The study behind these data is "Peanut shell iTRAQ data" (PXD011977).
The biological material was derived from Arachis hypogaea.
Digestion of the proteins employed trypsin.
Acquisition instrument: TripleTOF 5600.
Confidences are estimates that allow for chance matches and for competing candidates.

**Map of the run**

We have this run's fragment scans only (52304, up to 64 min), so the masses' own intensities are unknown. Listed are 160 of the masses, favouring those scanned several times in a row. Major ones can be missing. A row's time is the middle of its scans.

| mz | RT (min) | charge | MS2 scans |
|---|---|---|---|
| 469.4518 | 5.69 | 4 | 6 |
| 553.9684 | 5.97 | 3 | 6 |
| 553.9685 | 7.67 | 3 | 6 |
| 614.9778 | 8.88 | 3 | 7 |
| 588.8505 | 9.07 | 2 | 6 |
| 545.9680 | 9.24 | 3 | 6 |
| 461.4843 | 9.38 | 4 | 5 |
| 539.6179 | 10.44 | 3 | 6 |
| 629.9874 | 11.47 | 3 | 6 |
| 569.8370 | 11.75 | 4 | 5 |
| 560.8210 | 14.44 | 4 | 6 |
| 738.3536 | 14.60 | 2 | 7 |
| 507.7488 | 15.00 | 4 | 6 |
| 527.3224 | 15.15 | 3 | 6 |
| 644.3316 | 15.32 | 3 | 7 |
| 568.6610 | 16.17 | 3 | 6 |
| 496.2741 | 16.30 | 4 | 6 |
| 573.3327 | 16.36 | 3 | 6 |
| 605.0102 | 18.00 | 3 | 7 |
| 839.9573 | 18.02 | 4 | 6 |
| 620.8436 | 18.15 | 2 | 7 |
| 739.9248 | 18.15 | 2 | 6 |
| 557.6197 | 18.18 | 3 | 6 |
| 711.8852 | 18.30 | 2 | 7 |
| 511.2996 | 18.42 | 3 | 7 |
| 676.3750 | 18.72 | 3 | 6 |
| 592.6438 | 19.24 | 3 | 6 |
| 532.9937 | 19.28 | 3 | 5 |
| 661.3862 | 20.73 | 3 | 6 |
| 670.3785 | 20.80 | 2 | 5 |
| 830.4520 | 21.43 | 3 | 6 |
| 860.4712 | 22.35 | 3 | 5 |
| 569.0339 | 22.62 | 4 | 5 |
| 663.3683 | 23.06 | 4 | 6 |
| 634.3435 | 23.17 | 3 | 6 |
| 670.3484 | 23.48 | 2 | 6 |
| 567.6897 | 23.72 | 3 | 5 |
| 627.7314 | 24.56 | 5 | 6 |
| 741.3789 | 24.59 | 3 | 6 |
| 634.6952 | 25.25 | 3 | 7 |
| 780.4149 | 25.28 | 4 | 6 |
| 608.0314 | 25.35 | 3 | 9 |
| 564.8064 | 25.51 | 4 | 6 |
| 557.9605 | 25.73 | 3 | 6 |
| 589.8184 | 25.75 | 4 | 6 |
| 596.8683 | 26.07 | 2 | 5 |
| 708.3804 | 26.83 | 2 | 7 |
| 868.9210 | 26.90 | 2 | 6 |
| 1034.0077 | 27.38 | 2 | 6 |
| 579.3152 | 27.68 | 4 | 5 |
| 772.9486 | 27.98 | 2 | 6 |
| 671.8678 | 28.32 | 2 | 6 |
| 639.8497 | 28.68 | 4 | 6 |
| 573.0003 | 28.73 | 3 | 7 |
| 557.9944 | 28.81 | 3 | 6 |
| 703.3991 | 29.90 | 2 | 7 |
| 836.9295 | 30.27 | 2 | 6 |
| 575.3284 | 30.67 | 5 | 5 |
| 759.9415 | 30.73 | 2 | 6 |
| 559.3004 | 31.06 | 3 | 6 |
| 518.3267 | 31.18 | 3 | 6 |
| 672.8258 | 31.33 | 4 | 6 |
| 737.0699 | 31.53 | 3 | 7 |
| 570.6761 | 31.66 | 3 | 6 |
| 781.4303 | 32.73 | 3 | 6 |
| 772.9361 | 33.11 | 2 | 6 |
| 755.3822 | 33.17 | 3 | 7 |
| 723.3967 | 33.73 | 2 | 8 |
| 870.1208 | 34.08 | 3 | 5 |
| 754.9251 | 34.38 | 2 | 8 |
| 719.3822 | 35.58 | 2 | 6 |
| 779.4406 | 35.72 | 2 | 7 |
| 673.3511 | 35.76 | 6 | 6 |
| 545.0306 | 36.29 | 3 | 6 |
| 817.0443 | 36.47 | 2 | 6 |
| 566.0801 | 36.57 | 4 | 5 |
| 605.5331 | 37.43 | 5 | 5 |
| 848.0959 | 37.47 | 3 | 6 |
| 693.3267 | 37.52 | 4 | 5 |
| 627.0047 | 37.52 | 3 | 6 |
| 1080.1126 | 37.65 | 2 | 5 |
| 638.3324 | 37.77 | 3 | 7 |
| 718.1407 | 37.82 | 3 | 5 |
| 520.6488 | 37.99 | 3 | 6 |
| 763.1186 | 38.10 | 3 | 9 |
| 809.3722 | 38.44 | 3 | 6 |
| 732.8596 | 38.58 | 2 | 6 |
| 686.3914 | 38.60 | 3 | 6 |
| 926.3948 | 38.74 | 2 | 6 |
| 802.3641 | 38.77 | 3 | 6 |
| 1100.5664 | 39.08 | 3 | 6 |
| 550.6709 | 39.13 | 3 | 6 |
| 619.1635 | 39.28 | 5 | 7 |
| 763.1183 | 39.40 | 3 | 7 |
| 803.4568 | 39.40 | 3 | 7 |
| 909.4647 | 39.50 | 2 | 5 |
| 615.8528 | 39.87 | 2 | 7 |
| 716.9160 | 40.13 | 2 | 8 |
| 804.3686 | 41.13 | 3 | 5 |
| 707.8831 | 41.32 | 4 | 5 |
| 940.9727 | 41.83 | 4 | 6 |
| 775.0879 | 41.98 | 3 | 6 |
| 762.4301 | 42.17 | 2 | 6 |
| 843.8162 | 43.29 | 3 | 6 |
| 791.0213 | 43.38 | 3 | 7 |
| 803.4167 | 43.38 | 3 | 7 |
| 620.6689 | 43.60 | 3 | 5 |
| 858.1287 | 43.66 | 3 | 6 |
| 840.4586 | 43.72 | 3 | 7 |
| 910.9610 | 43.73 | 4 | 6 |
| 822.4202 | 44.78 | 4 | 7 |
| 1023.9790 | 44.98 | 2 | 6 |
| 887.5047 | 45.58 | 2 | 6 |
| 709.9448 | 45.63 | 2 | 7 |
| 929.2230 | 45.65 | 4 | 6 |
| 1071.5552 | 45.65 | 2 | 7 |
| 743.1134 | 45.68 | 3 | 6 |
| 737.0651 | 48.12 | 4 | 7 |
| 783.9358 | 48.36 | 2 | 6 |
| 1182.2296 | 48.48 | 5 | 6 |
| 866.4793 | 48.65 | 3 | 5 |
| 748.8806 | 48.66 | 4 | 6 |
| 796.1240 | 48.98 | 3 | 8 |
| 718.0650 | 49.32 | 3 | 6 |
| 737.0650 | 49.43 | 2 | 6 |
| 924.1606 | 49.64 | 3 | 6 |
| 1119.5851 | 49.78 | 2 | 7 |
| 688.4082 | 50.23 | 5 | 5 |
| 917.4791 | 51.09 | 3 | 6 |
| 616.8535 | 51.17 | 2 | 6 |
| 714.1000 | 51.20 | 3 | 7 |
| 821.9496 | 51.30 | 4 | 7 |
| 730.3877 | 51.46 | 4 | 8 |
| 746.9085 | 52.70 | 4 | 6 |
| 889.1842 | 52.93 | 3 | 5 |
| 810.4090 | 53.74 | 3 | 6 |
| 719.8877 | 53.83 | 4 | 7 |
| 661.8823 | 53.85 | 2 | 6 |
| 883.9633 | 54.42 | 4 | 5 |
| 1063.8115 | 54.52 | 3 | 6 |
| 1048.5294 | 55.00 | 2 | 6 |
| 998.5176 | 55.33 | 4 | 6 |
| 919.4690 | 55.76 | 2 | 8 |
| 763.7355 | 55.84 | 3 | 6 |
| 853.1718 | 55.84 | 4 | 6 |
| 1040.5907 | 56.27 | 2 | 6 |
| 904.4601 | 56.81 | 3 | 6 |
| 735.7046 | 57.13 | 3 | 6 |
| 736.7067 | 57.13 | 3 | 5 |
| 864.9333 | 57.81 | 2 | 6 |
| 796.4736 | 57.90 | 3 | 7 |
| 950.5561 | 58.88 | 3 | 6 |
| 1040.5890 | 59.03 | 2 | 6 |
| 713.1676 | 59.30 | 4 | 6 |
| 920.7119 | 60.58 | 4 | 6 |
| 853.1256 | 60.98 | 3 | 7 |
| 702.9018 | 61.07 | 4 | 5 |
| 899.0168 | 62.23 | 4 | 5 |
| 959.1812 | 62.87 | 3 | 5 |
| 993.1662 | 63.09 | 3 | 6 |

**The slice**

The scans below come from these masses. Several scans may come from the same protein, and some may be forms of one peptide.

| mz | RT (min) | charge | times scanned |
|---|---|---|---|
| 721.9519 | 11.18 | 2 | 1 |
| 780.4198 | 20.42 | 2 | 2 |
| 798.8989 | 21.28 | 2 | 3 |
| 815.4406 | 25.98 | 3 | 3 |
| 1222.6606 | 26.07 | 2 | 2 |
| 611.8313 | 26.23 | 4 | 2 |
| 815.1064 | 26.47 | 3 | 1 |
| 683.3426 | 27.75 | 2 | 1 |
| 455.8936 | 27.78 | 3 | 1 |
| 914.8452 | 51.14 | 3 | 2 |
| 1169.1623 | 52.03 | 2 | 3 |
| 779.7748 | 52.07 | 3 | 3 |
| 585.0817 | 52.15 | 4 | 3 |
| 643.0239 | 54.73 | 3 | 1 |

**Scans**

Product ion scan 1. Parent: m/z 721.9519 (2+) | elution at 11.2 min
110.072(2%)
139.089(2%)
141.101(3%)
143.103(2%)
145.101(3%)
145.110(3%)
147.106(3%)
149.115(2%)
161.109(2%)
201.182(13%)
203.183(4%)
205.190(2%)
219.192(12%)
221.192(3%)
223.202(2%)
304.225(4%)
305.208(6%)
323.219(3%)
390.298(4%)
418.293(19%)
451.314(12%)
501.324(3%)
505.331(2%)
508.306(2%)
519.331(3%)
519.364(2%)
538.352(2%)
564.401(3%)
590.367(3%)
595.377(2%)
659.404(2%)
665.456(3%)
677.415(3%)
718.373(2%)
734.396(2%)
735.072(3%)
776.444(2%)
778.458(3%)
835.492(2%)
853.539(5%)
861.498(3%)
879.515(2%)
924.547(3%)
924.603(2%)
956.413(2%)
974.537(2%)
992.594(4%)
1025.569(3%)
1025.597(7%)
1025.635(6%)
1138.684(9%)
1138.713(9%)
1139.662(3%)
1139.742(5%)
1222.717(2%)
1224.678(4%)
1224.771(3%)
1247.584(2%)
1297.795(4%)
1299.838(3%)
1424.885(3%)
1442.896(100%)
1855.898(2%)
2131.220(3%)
Interpretation: [iTRAQ8plex]-ITASTTIK[iTRAQ8plex]
Confidence: 90%
Protein: Subtilisin-like protease (Ahy_B04g073487, A0A444ZQI7)
Fragment ions: 390.298 -> a1 | 418.293 -> b1 | 451.314 -> y1 | 501.324 -> b2-H2O | 564.401 -> y2 | 659.404 -> b4-H2O | 665.456 -> y3 | 677.415 -> b4 | 778.458 -> b5 | 853.539 -> y5 | 861.498 -> b6-H2O | 879.515 -> b6 | 992.594 -> b7 | 1025.597 -> y7 | 1442.896 -> prec

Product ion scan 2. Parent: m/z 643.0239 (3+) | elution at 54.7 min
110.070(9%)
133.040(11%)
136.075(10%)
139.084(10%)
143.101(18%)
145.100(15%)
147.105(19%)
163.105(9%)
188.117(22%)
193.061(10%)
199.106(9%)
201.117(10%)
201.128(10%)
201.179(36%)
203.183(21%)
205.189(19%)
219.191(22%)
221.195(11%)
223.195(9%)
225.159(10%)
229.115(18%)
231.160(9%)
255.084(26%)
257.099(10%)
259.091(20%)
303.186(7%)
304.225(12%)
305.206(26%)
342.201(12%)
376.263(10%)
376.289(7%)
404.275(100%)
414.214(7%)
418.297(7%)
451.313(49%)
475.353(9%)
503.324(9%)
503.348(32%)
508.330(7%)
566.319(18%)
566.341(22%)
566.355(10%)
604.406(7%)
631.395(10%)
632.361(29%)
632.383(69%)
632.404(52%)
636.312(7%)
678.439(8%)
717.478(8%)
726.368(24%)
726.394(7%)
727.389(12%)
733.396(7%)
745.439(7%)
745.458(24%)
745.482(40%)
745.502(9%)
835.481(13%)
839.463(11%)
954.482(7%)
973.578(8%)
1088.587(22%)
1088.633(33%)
Interpretation: [iTRAQ8plex]-VVELLDDLC[Carbamidomethyl]DK[iTRAQ8plex]
Confidence: 99%
Protein: DUF3456 domain-containing protein (Ahy_A08g037767, A0A445BRR1)
Fragment ions: 342.201 -> int(VEL) | 376.289 -> a1 | 404.275 -> b1 | 451.313 -> y1 | 475.353 -> a2 | 503.348 -> b2 | 566.341 -> y2 | 604.406 -> a3 | 632.383 -> b3 | 717.478 -> a4 | 726.368 -> y3 | 745.482 -> b4 | 839.463 -> y4 | 954.482 -> y5 | 973.578 -> b6 | 1088.633 -> b7

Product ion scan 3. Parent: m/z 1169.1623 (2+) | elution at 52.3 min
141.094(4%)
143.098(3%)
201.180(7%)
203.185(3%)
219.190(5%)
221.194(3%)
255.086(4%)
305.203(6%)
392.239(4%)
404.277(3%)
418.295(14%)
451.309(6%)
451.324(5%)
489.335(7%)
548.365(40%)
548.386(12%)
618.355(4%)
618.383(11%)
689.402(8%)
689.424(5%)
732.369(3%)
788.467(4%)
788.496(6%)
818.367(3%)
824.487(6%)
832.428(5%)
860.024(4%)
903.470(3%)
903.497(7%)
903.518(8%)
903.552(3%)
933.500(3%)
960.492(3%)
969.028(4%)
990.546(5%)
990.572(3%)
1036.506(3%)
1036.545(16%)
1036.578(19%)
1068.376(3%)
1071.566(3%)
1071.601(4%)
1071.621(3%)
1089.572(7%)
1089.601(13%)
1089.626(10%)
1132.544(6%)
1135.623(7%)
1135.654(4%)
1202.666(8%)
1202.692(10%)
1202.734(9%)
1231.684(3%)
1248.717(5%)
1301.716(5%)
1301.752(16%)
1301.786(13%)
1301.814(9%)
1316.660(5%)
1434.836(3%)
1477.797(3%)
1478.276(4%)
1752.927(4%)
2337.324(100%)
Interpretation: [iTRAQ8plex]-LAEAVDSVIVPDFQ[Deamidated]PK[iTRAQ8plex]
Confidence: 98%
Protein: E1 ubiquitin-activating enzyme (Ahy_A07g032472, A0A445C6Y4)
Fragment ions: 418.295 -> b1 | 451.324 -> y1 | 489.335 -> b2 | 548.365 -> y2 | 618.383 -> b3 | 689.424 -> b4 | 788.496 -> b5 | 824.487 -> y4 | 903.518 -> b6 | 990.546 -> b7 | 1036.578 -> y6 | 1071.601 -> b8-H2O | 1089.601 -> b8 | 1135.623 -> y7 | 1202.692 -> b9 | 1231.684 -> y8-NH3 | 1248.717 -> y8 | 1301.752 -> b10 | 1434.836 -> y10 | 2337.324 -> prec

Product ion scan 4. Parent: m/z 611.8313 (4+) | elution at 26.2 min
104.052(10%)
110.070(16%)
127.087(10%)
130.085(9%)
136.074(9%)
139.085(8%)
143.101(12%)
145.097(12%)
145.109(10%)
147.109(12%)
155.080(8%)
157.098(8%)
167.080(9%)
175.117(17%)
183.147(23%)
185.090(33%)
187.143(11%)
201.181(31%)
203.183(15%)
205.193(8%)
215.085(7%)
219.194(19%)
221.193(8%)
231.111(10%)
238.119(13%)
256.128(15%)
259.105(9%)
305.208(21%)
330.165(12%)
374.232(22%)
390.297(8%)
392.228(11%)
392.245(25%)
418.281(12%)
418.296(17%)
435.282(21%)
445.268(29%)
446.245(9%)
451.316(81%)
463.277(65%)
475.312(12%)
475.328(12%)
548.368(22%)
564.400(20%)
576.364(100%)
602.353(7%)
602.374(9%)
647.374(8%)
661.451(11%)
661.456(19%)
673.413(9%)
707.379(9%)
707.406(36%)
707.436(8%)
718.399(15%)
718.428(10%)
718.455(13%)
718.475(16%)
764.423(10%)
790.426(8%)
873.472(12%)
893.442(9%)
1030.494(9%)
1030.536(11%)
Interpretation: [iTRAQ8plex]-SAIMTTATTLDNSN[Deamidated]GPIK[iTRAQ8plex]
Confidence: 75%
Other contenders: [iTRAQ8plex]-SAIMTTATTLDN[Deamidated]SNGPIK[iTRAQ8plex] 15%
Protein: Subtilisin-like protease (Ahy_B04g073487, A0A444ZQI7)
Fragment ions (best match): 104.052 -> M immonium | 127.087 -> int(GP-CO) | 155.080 -> int(GP) | 330.165 -> int(TLD) | 392.245 -> b1 | 435.282 -> a2 | 445.268 -> b2-H2O | 451.316 -> y1 | 463.277 -> b2 | 548.368 -> a3 | 564.400 -> y2 | 576.364 -> b3 | 661.456 -> y3 | 707.406 -> b4 | 718.475 -> y4

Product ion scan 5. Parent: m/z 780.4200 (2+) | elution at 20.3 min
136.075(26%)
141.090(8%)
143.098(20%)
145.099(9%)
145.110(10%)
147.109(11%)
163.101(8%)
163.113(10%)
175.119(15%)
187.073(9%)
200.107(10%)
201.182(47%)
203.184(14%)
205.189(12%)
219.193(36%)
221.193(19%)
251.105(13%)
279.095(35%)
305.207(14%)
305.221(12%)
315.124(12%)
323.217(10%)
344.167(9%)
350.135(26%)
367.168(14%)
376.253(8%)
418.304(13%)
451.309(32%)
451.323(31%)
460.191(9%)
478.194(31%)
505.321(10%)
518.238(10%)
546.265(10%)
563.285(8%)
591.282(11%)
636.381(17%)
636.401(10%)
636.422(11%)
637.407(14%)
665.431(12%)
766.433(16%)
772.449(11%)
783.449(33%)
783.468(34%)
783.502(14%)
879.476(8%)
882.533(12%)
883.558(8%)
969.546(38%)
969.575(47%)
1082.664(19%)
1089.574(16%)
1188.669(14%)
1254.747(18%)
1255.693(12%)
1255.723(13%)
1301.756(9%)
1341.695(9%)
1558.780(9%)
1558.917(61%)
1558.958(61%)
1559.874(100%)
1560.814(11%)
Interpretation: YDAQISVFGQK[iTRAQ8plex]
Confidence: 99%
Protein: E1 ubiquitin-activating enzyme (Ahy_A07g032472, A0A445C6Y4)
Fragment ions: 136.075 -> Y immonium | 251.105 -> a2 | 279.095 -> b2 | 350.135 -> b3 | 451.323 -> y1 | 460.191 -> b4-H2O | 478.194 -> b4 | 563.285 -> a5 | 591.282 -> b5 | 636.401 -> y3 | 766.433 -> y4-NH3 | 783.468 -> y4 | 882.533 -> y5 | 969.575 -> y6 | 1082.664 -> y7

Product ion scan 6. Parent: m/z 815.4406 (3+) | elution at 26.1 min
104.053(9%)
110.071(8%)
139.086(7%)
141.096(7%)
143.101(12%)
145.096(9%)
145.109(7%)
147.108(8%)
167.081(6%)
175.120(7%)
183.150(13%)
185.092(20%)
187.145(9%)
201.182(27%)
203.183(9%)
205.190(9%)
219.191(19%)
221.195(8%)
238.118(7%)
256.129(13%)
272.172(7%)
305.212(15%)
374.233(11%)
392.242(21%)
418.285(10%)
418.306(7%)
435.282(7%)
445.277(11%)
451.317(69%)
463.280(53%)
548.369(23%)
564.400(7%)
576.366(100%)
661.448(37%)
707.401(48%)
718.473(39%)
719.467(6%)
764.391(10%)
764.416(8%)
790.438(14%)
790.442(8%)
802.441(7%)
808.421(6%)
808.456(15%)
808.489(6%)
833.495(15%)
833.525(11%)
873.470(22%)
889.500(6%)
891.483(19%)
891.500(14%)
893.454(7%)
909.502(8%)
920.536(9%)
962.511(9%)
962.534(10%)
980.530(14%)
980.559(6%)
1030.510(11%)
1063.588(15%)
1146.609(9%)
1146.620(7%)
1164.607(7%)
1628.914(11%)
Interpretation: [iTRAQ8plex]-SAIMTTATTLDNSN[Deamidated]GPIK[iTRAQ8plex]
Confidence: 99%
Protein: Subtilisin-like protease (Ahy_B04g073487, A0A444ZQI7)
Fragment ions: 104.053 -> M immonium | 305.212 -> cleaved tag | 392.242 -> b1 | 435.282 -> a2 | 445.277 -> b2-H2O | 451.317 -> y1 | 463.280 -> b2 | 548.369 -> a3 | 564.400 -> y2 | 576.366 -> b3 | 661.448 -> y3 | 707.401 -> b4 | 718.473 -> y4 | 790.442 -> b5-H2O | 808.456 -> b5 | 833.495 -> y5 | 891.483 -> b6-H2O | 909.502 -> b6 | 920.536 -> y6 | 962.534 -> b7-H2O | 980.530 -> b7 | 1063.588 -> b8-H2O | 1164.607 -> b9-H2O

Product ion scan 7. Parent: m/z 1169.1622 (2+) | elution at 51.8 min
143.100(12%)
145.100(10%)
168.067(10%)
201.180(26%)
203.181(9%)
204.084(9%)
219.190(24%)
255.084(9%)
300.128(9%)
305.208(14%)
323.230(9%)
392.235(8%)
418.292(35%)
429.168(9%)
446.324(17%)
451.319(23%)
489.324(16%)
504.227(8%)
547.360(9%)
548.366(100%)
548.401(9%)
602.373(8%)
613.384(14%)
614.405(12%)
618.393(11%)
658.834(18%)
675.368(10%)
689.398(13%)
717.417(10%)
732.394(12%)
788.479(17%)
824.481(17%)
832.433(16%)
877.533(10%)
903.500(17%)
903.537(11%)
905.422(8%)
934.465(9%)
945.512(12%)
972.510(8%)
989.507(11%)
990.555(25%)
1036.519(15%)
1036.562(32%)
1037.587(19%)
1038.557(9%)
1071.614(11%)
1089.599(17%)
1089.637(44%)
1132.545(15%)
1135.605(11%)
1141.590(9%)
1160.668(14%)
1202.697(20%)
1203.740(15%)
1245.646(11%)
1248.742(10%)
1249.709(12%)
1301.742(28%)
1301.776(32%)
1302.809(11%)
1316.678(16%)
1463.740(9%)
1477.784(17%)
The same precursor as scan 3. Shared peaks include that scan's b7, b8, b9, b10, y1, y2, y4 and y6.
Interpretation: [iTRAQ8plex]-LAEAVDSVIVPDFQ[Deamidated]PK[iTRAQ8plex]
Confidence: 90%
Protein: E1 ubiquitin-activating enzyme (Ahy_A07g032472, A0A445C6Y4)
Fragment ions: 418.292 -> b1 | 451.319 -> y1 | 489.324 -> b2 | 548.366 -> y2 | 788.479 -> b5 | 824.481 -> y4 | 903.500 -> b6 | 990.555 -> b7 | 1036.562 -> y6 | 1071.614 -> b8-H2O | 1089.599 -> b8 | 1160.668 -> prec-NH3++ | 1202.697 -> b9 | 1301.776 -> b10

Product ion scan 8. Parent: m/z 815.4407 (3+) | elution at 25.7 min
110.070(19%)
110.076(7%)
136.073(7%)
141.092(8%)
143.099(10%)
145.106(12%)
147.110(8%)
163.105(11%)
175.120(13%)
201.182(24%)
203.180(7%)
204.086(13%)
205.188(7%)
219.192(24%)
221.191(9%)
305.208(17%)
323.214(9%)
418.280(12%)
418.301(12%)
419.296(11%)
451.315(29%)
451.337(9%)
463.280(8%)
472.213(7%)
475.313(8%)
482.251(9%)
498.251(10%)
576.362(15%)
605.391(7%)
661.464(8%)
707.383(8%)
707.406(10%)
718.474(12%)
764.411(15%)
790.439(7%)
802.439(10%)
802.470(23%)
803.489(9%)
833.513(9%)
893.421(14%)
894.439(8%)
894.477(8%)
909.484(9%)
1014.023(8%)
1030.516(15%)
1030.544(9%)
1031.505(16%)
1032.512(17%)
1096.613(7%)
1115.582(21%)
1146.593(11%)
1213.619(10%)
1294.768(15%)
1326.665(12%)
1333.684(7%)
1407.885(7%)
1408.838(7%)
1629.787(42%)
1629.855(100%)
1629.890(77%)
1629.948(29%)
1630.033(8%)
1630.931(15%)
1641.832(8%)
The same precursor as scan 6 and at about the same time. Shared peaks include scan 6's b2, b3, b4, b6, y1, y3, y4 and y5.
Interpretation: [iTRAQ8plex]-SAIMTTATTLDNSN[Deamidated]GPIK[iTRAQ8plex]
Confidence: 80%
Protein: Subtilisin-like protease (Ahy_B04g073487, A0A444ZQI7), if the peptide is right
Fragment ions: 451.315 -> y1 | 463.280 -> b2 | 576.362 -> b3 | 661.464 -> y3 | 707.406 -> b4 | 718.474 -> y4 | 790.439 -> b5-H2O | 833.513 -> y5 | 909.484 -> b6

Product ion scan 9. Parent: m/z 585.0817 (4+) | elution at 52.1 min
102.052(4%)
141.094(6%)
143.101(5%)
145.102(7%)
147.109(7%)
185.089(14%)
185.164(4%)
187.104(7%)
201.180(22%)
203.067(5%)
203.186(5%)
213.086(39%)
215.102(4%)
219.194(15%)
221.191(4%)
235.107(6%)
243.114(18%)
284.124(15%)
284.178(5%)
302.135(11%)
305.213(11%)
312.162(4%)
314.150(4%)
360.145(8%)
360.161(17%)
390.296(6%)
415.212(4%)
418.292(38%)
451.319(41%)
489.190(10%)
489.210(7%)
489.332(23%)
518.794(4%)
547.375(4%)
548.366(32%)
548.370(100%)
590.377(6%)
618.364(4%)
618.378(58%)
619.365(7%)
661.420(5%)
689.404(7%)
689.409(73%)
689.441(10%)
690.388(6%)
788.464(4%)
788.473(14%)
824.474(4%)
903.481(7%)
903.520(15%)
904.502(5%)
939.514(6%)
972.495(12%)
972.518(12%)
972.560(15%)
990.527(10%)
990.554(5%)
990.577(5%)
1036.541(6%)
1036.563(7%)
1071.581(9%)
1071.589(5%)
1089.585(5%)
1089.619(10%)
Same neutral mass as scan 7, in a different charge state and at about the same time. Shared peaks include that scan's b5, b6, b7, b8, y1, y2, y4 and y6.
Interpretation: [iTRAQ8plex]-LAEAVDSVIVPDFQ[Deamidated]PK[iTRAQ8plex]
Confidence: 95%
Protein: E1 ubiquitin-activating enzyme (Ahy_A07g032472, A0A445C6Y4)
Fragment ions: 203.067 -> int(DS) | 213.086 -> int(PD) | 215.102 -> int(VD) | 284.124 -> int(VDS-H2O) | 302.135 -> int(VDS) | 305.213 -> cleaved tag | 390.296 -> a1 | 418.292 -> b1 | 451.319 -> y1 | 489.332 -> b2 | 518.794 -> y6++ | 548.370 -> y2 | 590.377 -> a3 | 618.378 -> b3 | 661.420 -> a4 | 689.409 -> b4 | 788.473 -> b5 | 824.474 -> y4 | 903.520 -> b6 | 939.514 -> y5 | 972.518 -> b7-H2O | 990.554 -> b7 | 1036.563 -> y6 | 1071.589 -> b8-H2O | 1089.619 -> b8

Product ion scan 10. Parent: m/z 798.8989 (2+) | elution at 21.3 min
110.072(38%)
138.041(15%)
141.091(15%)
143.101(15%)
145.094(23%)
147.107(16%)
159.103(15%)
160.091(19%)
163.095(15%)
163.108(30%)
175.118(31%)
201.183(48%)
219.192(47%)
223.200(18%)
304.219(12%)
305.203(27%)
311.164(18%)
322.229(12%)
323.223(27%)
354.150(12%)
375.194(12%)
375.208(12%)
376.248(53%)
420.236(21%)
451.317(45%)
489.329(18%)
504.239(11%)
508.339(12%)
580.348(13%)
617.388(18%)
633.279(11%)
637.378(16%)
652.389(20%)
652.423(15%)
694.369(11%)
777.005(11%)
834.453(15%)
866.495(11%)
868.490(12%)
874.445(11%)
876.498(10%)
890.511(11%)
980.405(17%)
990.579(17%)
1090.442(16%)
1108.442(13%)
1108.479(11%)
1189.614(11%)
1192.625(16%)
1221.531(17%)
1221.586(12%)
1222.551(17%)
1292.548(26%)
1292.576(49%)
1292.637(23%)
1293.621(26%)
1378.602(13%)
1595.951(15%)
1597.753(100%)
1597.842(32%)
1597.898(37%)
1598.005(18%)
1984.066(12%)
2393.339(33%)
Interpretation: [iTRAQ8plex]-ALQSMEEEAER
Confidence: 99%
Protein: Nucleoporin NSP1-like C-terminal domain-containing protein (Ahy_A06g030067, A0A445CV67)
Fragment ions: 175.118 -> y1 | 375.194 -> y3 | 376.248 -> b1 | 489.329 -> b2 | 504.239 -> y4 | 617.388 -> b3 | 633.279 -> y5 | 980.405 -> y8 | 1090.442 -> y9-H2O | 1108.442 -> y9 | 1221.531 -> y10 | 1293.621 -> b9

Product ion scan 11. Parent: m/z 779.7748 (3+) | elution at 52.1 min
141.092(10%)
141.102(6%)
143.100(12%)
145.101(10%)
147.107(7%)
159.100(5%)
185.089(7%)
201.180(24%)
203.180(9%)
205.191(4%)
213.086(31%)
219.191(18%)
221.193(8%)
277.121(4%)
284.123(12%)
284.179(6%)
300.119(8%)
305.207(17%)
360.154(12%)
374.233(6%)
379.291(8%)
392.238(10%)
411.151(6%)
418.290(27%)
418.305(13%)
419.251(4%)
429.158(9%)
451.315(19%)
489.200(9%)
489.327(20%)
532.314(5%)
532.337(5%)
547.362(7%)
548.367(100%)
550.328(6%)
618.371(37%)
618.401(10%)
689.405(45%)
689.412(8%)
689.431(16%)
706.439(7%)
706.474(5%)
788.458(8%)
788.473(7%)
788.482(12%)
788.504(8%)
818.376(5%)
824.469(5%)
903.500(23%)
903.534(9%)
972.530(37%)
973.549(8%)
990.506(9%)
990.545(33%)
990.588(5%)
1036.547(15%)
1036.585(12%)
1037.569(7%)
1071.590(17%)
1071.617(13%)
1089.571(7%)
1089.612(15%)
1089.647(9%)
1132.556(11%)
The same neutral mass as scan 9, in a different charge state and at about the same time. Recurring here: that scan's b5, b6, b7, b8, y1, y2, y4 and y6.
Interpretation: [iTRAQ8plex]-LAEAVDSVIVPDFQ[Deamidated]PK[iTRAQ8plex]
Confidence: 98%
Protein: E1 ubiquitin-activating enzyme (Ahy_A07g032472, A0A445C6Y4)
Fragment ions: 185.089 -> int(PD-CO) | 213.086 -> int(PD) | 360.154 -> int(PDF) | 418.290 -> b1 | 451.315 -> y1 | 489.327 -> b2 | 548.367 -> y2 | 618.371 -> b3 | 689.412 -> b4 | 788.482 -> b5 | 824.469 -> y4 | 903.500 -> b6 | 972.530 -> b7-H2O | 990.545 -> b7 | 1036.547 -> y6 | 1071.590 -> b8-H2O | 1089.612 -> b8

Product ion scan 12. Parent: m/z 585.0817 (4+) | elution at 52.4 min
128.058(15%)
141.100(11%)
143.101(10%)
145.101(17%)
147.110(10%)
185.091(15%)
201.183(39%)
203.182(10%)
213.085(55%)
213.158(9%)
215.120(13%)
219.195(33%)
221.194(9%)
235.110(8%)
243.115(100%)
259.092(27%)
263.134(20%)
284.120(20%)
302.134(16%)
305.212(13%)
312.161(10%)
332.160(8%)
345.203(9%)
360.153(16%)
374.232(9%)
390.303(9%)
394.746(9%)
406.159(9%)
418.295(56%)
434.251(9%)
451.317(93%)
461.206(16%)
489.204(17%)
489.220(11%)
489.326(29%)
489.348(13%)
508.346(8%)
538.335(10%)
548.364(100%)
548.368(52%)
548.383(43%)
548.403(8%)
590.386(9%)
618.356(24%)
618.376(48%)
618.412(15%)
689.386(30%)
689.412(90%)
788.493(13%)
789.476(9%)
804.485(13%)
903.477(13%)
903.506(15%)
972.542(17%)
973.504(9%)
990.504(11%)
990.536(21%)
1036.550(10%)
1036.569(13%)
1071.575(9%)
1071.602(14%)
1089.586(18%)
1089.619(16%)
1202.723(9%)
The same precursor as scan 9 and at about the same time. Shared peaks include that scan's b3, b4, b6, b7, b8, y1, y2 and y6.
Interpretation: [iTRAQ8plex]-LAEAVDSVIVPDFQ[Deamidated]PK[iTRAQ8plex]
Confidence: 85%
Other contenders: [iTRAQ8plex]-LAEAVDSVIVPDFQPK[iTRAQ8plex] selected as M+1 5%
Protein: E1 ubiquitin-activating enzyme (Ahy_A07g032472, A0A445C6Y4)
Fragment ions (best match): 302.134 -> int(VDS) | 305.212 -> cleaved tag | 360.153 -> int(PDF) | 390.303 -> a1 | 418.295 -> b1 | 451.317 -> y1 | 489.326 -> b2 | 548.368 -> y2 | 590.386 -> a3 | 618.376 -> b3 | 689.412 -> b4 | 903.506 -> b6 | 972.542 -> b7-H2O | 990.536 -> b7 | 1036.569 -> y6 | 1071.602 -> b8-H2O | 1089.619 -> b8

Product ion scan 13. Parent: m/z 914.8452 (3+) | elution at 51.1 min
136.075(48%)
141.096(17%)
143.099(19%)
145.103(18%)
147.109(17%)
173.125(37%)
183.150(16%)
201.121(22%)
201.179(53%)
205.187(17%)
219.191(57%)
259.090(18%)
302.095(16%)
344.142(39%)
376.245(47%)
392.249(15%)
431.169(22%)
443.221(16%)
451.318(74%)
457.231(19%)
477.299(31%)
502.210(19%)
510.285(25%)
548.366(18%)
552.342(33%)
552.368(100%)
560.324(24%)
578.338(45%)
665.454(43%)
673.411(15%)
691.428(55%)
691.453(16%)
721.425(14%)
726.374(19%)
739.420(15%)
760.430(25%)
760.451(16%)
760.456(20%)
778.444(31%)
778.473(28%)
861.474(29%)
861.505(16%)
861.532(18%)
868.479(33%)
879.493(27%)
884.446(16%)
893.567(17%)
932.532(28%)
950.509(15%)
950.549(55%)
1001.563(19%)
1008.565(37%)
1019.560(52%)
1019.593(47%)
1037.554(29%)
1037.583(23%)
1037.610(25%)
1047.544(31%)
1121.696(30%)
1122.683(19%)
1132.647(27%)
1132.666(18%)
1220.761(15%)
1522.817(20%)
Interpretation: [iTRAQ8plex]-ATTLSTASIDDAAVINDLITK[iTRAQ8plex] selected as M+1
Confidence: 55%
Other contenders: [iTRAQ8plex]-ATTLSTASIDDAAVIN[Deamidated]DLITK[iTRAQ8plex] 35%
Protein: E1 ubiquitin-activating enzyme (Ahy_A07g032472, A0A445C6Y4)
Fragment ions (best match): 376.245 -> b1 | 451.318 -> y1 | 477.299 -> b2 | 552.342 -> y7-NH3++ | 552.368 -> y2 | 578.338 -> b3 | 665.454 -> y3 | 673.411 -> b4-H2O | 691.428 -> b4 | 760.451 -> b5-H2O | 778.473 -> b5 | 861.505 -> b6-H2O | 893.567 -> y5 | 932.532 -> b7-H2O | 950.549 -> b7 | 1019.560 -> b8-H2O | 1037.583 -> b8 | 1132.647 -> b9-H2O | 1522.817 -> b13

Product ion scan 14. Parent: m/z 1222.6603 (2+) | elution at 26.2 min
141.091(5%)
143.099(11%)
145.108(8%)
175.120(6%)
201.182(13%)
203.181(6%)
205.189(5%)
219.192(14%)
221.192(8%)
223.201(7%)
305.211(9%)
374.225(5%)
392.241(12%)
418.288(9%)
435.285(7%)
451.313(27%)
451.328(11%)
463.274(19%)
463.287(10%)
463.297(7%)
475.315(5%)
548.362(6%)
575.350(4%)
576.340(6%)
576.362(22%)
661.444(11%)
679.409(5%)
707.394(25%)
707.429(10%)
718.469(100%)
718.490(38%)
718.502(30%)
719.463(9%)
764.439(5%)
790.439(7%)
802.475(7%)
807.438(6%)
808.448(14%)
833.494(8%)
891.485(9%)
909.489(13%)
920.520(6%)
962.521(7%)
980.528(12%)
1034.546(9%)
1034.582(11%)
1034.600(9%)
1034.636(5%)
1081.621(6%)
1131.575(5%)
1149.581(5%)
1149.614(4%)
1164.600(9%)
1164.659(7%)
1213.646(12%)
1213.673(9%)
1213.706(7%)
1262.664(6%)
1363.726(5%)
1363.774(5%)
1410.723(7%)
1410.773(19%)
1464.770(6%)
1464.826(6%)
Same neutral mass as scan 6, at another charge and at about the same time. The peaks in common include that scan's b5, b6, b7, y1, y3, y4, y5 and y6.
Interpretation: [iTRAQ8plex]-SAIMTTATTLDNSN[Deamidated]GPIK[iTRAQ8plex]
Confidence: 99%
Protein: Subtilisin-like protease (Ahy_B04g073487, A0A444ZQI7)
Fragment ions: 305.211 -> cleaved tag | 392.241 -> b1 | 435.285 -> a2 | 451.313 -> y1 | 463.287 -> b2 | 548.362 -> a3 | 576.362 -> b3 | 661.444 -> y3 | 679.409 -> a4 | 707.394 -> b4 | 718.469 -> y4 | 790.439 -> b5-H2O | 808.448 -> b5 | 833.494 -> y5 | 891.485 -> b6-H2O | 909.489 -> b6 | 920.520 -> y6 | 962.521 -> b7-H2O | 980.528 -> b7 | 1034.582 -> y7 | 1131.575 -> y8-H2O | 1149.614 -> y8 | 1164.600 -> b9-H2O | 1213.646 -> prec-H2O++ | 1262.664 -> y9 | 1363.726 -> y10 | 1410.723 -> b11 | 1464.770 -> y11

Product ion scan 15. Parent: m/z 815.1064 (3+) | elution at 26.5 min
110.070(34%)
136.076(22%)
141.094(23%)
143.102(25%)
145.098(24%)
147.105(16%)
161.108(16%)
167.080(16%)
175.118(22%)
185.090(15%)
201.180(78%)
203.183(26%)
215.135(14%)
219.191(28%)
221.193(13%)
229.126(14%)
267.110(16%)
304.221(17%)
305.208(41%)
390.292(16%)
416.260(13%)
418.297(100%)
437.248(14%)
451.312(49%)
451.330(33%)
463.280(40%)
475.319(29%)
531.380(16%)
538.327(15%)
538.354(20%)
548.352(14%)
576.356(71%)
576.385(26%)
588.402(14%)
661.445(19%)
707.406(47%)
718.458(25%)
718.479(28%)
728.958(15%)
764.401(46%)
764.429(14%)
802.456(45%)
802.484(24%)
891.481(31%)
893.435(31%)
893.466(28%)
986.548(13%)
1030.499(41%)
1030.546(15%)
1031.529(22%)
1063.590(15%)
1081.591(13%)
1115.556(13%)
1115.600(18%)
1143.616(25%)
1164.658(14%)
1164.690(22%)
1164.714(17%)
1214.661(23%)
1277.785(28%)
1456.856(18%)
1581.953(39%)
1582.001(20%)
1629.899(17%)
Interpretation: [iTRAQ8plex]-IGPTEPSELAIHENAYGLAR selected as M+1
Confidence: 90%
Protein: Fructose-bisphosphate aldolase (Ahy_A07g032979, T2B9M0)
Fragment ions: 110.070 -> H immonium | 136.076 -> Y immonium | 175.118 -> y1 | 229.126 -> y2-NH3 | 416.260 -> y4 | 418.297 -> b1 | 475.319 -> b2 | 764.401 -> y7 | 802.456 -> b5 | 893.435 -> y8 | 986.548 -> b7 | 1030.499 -> y9 | 1115.600 -> b8

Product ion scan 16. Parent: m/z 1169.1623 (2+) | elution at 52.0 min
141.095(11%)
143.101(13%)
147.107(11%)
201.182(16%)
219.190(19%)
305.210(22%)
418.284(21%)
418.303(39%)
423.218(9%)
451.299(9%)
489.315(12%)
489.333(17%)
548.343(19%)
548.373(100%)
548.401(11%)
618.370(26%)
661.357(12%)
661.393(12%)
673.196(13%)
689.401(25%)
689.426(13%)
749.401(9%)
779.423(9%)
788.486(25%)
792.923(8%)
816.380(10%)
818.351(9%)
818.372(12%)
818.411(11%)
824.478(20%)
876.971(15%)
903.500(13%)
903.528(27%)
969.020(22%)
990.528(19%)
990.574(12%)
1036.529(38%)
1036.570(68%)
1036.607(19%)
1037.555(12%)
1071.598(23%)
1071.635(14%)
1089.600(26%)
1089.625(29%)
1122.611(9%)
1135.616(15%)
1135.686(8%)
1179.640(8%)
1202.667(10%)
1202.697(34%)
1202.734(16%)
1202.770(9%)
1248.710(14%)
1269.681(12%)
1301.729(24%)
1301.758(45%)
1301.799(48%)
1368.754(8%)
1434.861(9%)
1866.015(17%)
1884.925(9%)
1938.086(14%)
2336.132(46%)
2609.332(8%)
The same precursor as scan 3 and at about the same time. Recurring here: that scan's b8, b9, b10, y2, y4, y6, y7 and y8.
Interpretation: [iTRAQ8plex]-LAEAVDSVIVPDFQ[Deamidated]PK[iTRAQ8plex]
Confidence: 98%
Protein: E1 ubiquitin-activating enzyme (Ahy_A07g032472, A0A445C6Y4)
Fragment ions: 305.210 -> cleaved tag | 418.303 -> b1 | 489.333 -> b2 | 548.373 -> y2 | 618.370 -> b3 | 689.426 -> b4 | 788.486 -> b5 | 824.478 -> y4 | 903.500 -> b6 | 990.528 -> b7 | 1036.570 -> y6 | 1071.598 -> b8-H2O | 1089.600 -> b8 | 1135.616 -> y7 | 1202.697 -> b9 | 1248.710 -> y8 | 1301.758 -> b10

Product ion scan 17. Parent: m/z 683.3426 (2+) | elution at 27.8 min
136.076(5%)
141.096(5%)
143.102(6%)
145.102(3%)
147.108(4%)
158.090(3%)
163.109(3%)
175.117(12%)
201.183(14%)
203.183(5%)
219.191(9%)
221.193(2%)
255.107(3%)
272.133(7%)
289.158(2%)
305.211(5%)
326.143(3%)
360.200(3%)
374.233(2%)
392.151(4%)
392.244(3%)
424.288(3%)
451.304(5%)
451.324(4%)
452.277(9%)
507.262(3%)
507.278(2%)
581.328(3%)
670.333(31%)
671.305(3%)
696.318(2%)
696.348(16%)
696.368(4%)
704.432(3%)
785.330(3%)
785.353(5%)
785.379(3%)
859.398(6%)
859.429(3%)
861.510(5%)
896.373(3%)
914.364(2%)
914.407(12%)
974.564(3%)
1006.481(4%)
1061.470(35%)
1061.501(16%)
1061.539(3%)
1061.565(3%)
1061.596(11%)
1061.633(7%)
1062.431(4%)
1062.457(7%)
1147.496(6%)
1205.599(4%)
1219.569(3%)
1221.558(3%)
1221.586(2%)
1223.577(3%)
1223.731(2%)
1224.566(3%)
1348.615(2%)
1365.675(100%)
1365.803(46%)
Interpretation: [iTRAQ8plex]-FEDYFANR
Confidence: 99%
Protein: E1 ubiquitin-activating enzyme (Ahy_A07g032472, A0A445C6Y4)
Fragment ions: 136.076 -> Y immonium | 158.090 -> y1-NH3 | 175.117 -> y1 | 272.133 -> y2-NH3 | 289.158 -> y2 | 305.211 -> cleaved tag | 360.200 -> y3 | 424.288 -> a1 | 452.277 -> b1 | 507.262 -> y4 | 581.328 -> b2 | 670.333 -> y5 | 696.348 -> b3 | 785.353 -> y6 | 859.429 -> b4 | 896.373 -> y7-H2O | 914.407 -> y7 | 1006.481 -> b5 | 1365.675 -> prec

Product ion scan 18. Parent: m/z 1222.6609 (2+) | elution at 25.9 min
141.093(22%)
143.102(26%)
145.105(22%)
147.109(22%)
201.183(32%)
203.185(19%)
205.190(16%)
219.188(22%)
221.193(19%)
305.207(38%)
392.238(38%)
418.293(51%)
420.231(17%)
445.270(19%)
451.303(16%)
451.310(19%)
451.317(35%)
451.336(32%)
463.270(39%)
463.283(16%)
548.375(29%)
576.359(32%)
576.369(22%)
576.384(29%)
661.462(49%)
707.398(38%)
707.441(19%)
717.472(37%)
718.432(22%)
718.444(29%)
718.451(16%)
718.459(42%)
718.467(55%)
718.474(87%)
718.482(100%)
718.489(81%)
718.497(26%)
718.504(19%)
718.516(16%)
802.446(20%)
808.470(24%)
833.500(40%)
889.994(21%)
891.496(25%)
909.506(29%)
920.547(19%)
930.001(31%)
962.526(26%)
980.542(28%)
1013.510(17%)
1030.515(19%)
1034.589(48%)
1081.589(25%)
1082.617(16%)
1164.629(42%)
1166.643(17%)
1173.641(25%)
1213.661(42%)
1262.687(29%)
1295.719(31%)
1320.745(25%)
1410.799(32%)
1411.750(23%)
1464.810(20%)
The same precursor as scan 14 and at about the same time. Recurring here: scan 14's b4, b6, b7, y1, y4, y5, y7 and y9.
Interpretation: [iTRAQ8plex]-SAIMTTATTLDNSN[Deamidated]GPIK[iTRAQ8plex]
Confidence: 99%
Protein: Subtilisin-like protease (Ahy_B04g073487, A0A444ZQI7)
Fragment ions: 392.238 -> b1 | 445.270 -> b2-H2O | 451.317 -> y1 | 463.283 -> b2 | 548.375 -> a3 | 576.369 -> b3 | 661.462 -> y3 | 707.398 -> b4 | 718.474 -> y4 | 833.500 -> y5 | 891.496 -> b6-H2O | 909.506 -> b6 | 920.547 -> y6 | 962.526 -> b7-H2O | 980.542 -> b7 | 1034.589 -> y7 | 1081.589 -> b8 | 1164.629 -> b9-H2O | 1213.661 -> prec-H2O++ | 1262.687 -> y9 | 1295.719 -> b10 | 1464.810 -> y11

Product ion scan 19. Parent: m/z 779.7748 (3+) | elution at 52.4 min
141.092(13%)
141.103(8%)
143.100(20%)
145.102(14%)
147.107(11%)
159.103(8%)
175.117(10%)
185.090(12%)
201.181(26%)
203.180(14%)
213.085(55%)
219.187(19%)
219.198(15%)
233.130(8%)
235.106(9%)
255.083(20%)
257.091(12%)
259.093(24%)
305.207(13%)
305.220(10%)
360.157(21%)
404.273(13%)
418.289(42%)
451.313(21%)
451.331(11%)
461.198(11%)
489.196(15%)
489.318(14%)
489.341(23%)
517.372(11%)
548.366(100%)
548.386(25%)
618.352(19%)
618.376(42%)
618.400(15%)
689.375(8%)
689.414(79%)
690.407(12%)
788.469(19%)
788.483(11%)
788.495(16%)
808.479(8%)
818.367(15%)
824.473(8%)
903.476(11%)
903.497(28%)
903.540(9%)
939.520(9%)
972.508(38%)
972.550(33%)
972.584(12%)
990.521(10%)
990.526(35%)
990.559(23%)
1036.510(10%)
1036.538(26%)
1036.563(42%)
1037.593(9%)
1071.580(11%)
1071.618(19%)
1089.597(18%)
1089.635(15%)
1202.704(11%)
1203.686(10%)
The same precursor as scan 11 and at about the same time. The peaks in common include scan 11's b5, b6, b7, b8, y1, y2, y4 and y6.
Interpretation: [iTRAQ8plex]-LAEAVDSVIVPDFQ[Deamidated]PK[iTRAQ8plex]
Confidence: 98%
Protein: E1 ubiquitin-activating enzyme (Ahy_A07g032472, A0A445C6Y4)
Fragment ions: 360.157 -> int(PDF) | 418.289 -> b1 | 451.313 -> y1 | 489.196 -> int(PDFQ[Deamidated]) | 489.341 -> b2 | 548.366 -> y2 | 618.376 -> b3 | 689.414 -> b4 | 788.483 -> b5 | 824.473 -> y4 | 903.497 -> b6 | 939.520 -> y5 | 990.526 -> b7 | 1036.563 -> y6 | 1071.580 -> b8-H2O | 1089.597 -> b8 | 1202.704 -> b9

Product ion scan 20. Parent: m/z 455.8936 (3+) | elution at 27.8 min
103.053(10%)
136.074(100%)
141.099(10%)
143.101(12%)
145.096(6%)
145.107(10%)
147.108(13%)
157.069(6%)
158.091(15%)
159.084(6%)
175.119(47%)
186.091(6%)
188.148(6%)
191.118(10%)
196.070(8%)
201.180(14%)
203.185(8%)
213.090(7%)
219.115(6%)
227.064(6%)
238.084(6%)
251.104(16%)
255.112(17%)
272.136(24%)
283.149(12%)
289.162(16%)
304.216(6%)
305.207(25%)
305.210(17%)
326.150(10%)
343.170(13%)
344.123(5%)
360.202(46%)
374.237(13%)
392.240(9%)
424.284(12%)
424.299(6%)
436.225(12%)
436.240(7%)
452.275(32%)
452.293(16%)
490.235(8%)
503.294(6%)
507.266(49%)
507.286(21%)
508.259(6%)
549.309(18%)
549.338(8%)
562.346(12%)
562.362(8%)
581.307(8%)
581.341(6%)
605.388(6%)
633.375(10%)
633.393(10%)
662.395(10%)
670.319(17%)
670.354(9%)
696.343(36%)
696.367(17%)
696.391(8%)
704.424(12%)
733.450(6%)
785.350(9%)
The same neutral mass as scan 17, at another charge and at about the same time. The peaks in common include that scan's b1, b3, y1, y2, y3, y4, y5 and y6.
Interpretation: [iTRAQ8plex]-FEDYFANR
Confidence: 99%
Protein: E1 ubiquitin-activating enzyme (Ahy_A07g032472, A0A445C6Y4)
Fragment ions: 136.074 -> Y immonium | 158.091 -> y1-NH3 | 175.119 -> y1 | 272.136 -> y2-NH3 | 289.162 -> y2 | 305.210 -> cleaved tag | 343.170 -> y3-NH3 | 360.202 -> y3 | 424.284 -> a1 | 452.275 -> b1 | 490.235 -> y4-NH3 | 507.266 -> y4 | 670.319 -> y5 | 696.343 -> b3 | 785.350 -> y6

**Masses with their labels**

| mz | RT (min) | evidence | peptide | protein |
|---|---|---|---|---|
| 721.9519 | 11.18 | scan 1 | [iTRAQ8plex]-ITASTTIK[iTRAQ8plex] | Subtilisin-like protease (A0A444ZQI7) |
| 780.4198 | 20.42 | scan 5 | YDAQISVFGQK[iTRAQ8plex] | E1 ubiquitin-activating enzyme (A0A445C6Y4) |
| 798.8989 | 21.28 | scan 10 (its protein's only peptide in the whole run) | [iTRAQ8plex]-ALQSMEEEAER | Nucleoporin NSP1-like C-terminal domain-containing protein (A0A445CV67) (rests on one peptide) |
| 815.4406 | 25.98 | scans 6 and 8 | [iTRAQ8plex]-SAIMTTATTLDNSN[Deamidated]GPIK[iTRAQ8plex] | Subtilisin-like protease (A0A444ZQI7) |
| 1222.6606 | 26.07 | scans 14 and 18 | [iTRAQ8plex]-SAIMTTATTLDNSN[Deamidated]GPIK[iTRAQ8plex] | Subtilisin-like protease (A0A444ZQI7) |
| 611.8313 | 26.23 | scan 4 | [iTRAQ8plex]-SAIMTTATTLDNSN[Deamidated]GPIK[iTRAQ8plex] (uncertain) | Subtilisin-like protease (A0A444ZQI7) |
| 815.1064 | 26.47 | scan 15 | [iTRAQ8plex]-IGPTEPSELAIHENAYGLAR selected as M+1 | Fructose-bisphosphate aldolase (T2B9M0) |
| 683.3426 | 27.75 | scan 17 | [iTRAQ8plex]-FEDYFANR | E1 ubiquitin-activating enzyme (A0A445C6Y4) |
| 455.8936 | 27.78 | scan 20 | [iTRAQ8plex]-FEDYFANR | E1 ubiquitin-activating enzyme (A0A445C6Y4) |
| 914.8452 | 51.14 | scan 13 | [iTRAQ8plex]-ATTLSTASIDDAAVINDLITK[iTRAQ8plex] selected as M+1 (uncertain) | E1 ubiquitin-activating enzyme (A0A445C6Y4) |
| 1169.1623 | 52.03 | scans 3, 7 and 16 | [iTRAQ8plex]-LAEAVDSVIVPDFQ[Deamidated]PK[iTRAQ8plex] | E1 ubiquitin-activating enzyme (A0A445C6Y4) |
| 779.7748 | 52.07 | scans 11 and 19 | [iTRAQ8plex]-LAEAVDSVIVPDFQ[Deamidated]PK[iTRAQ8plex] | E1 ubiquitin-activating enzyme (A0A445C6Y4) |
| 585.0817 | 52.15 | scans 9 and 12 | [iTRAQ8plex]-LAEAVDSVIVPDFQ[Deamidated]PK[iTRAQ8plex] | E1 ubiquitin-activating enzyme (A0A445C6Y4) |
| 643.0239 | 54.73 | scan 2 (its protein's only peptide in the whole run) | [iTRAQ8plex]-VVELLDDLC[Carbamidomethyl]DK[iTRAQ8plex] | DUF3456 domain-containing protein (A0A445BRR1) (rests on one peptide) |

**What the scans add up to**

- Scans 1, 4, 6, 14 and 18: 2 peptides of Subtilisin-like protease (Ahy_B04g073487, A0A444ZQI7). These scans cover residues 499-506 and 606-623 of its 792 residues. Scan 8 may belong here too.
- Scans 3, 5, 7, 9, 11, 12, 13, 16, 17, 19 and 20: 4 peptides of E1 ubiquitin-activating enzyme (Ahy_A07g032472, A0A445C6Y4). These scans cover residues 581-591, 845-852, 921-936 and 947-967 of its 1186 residues.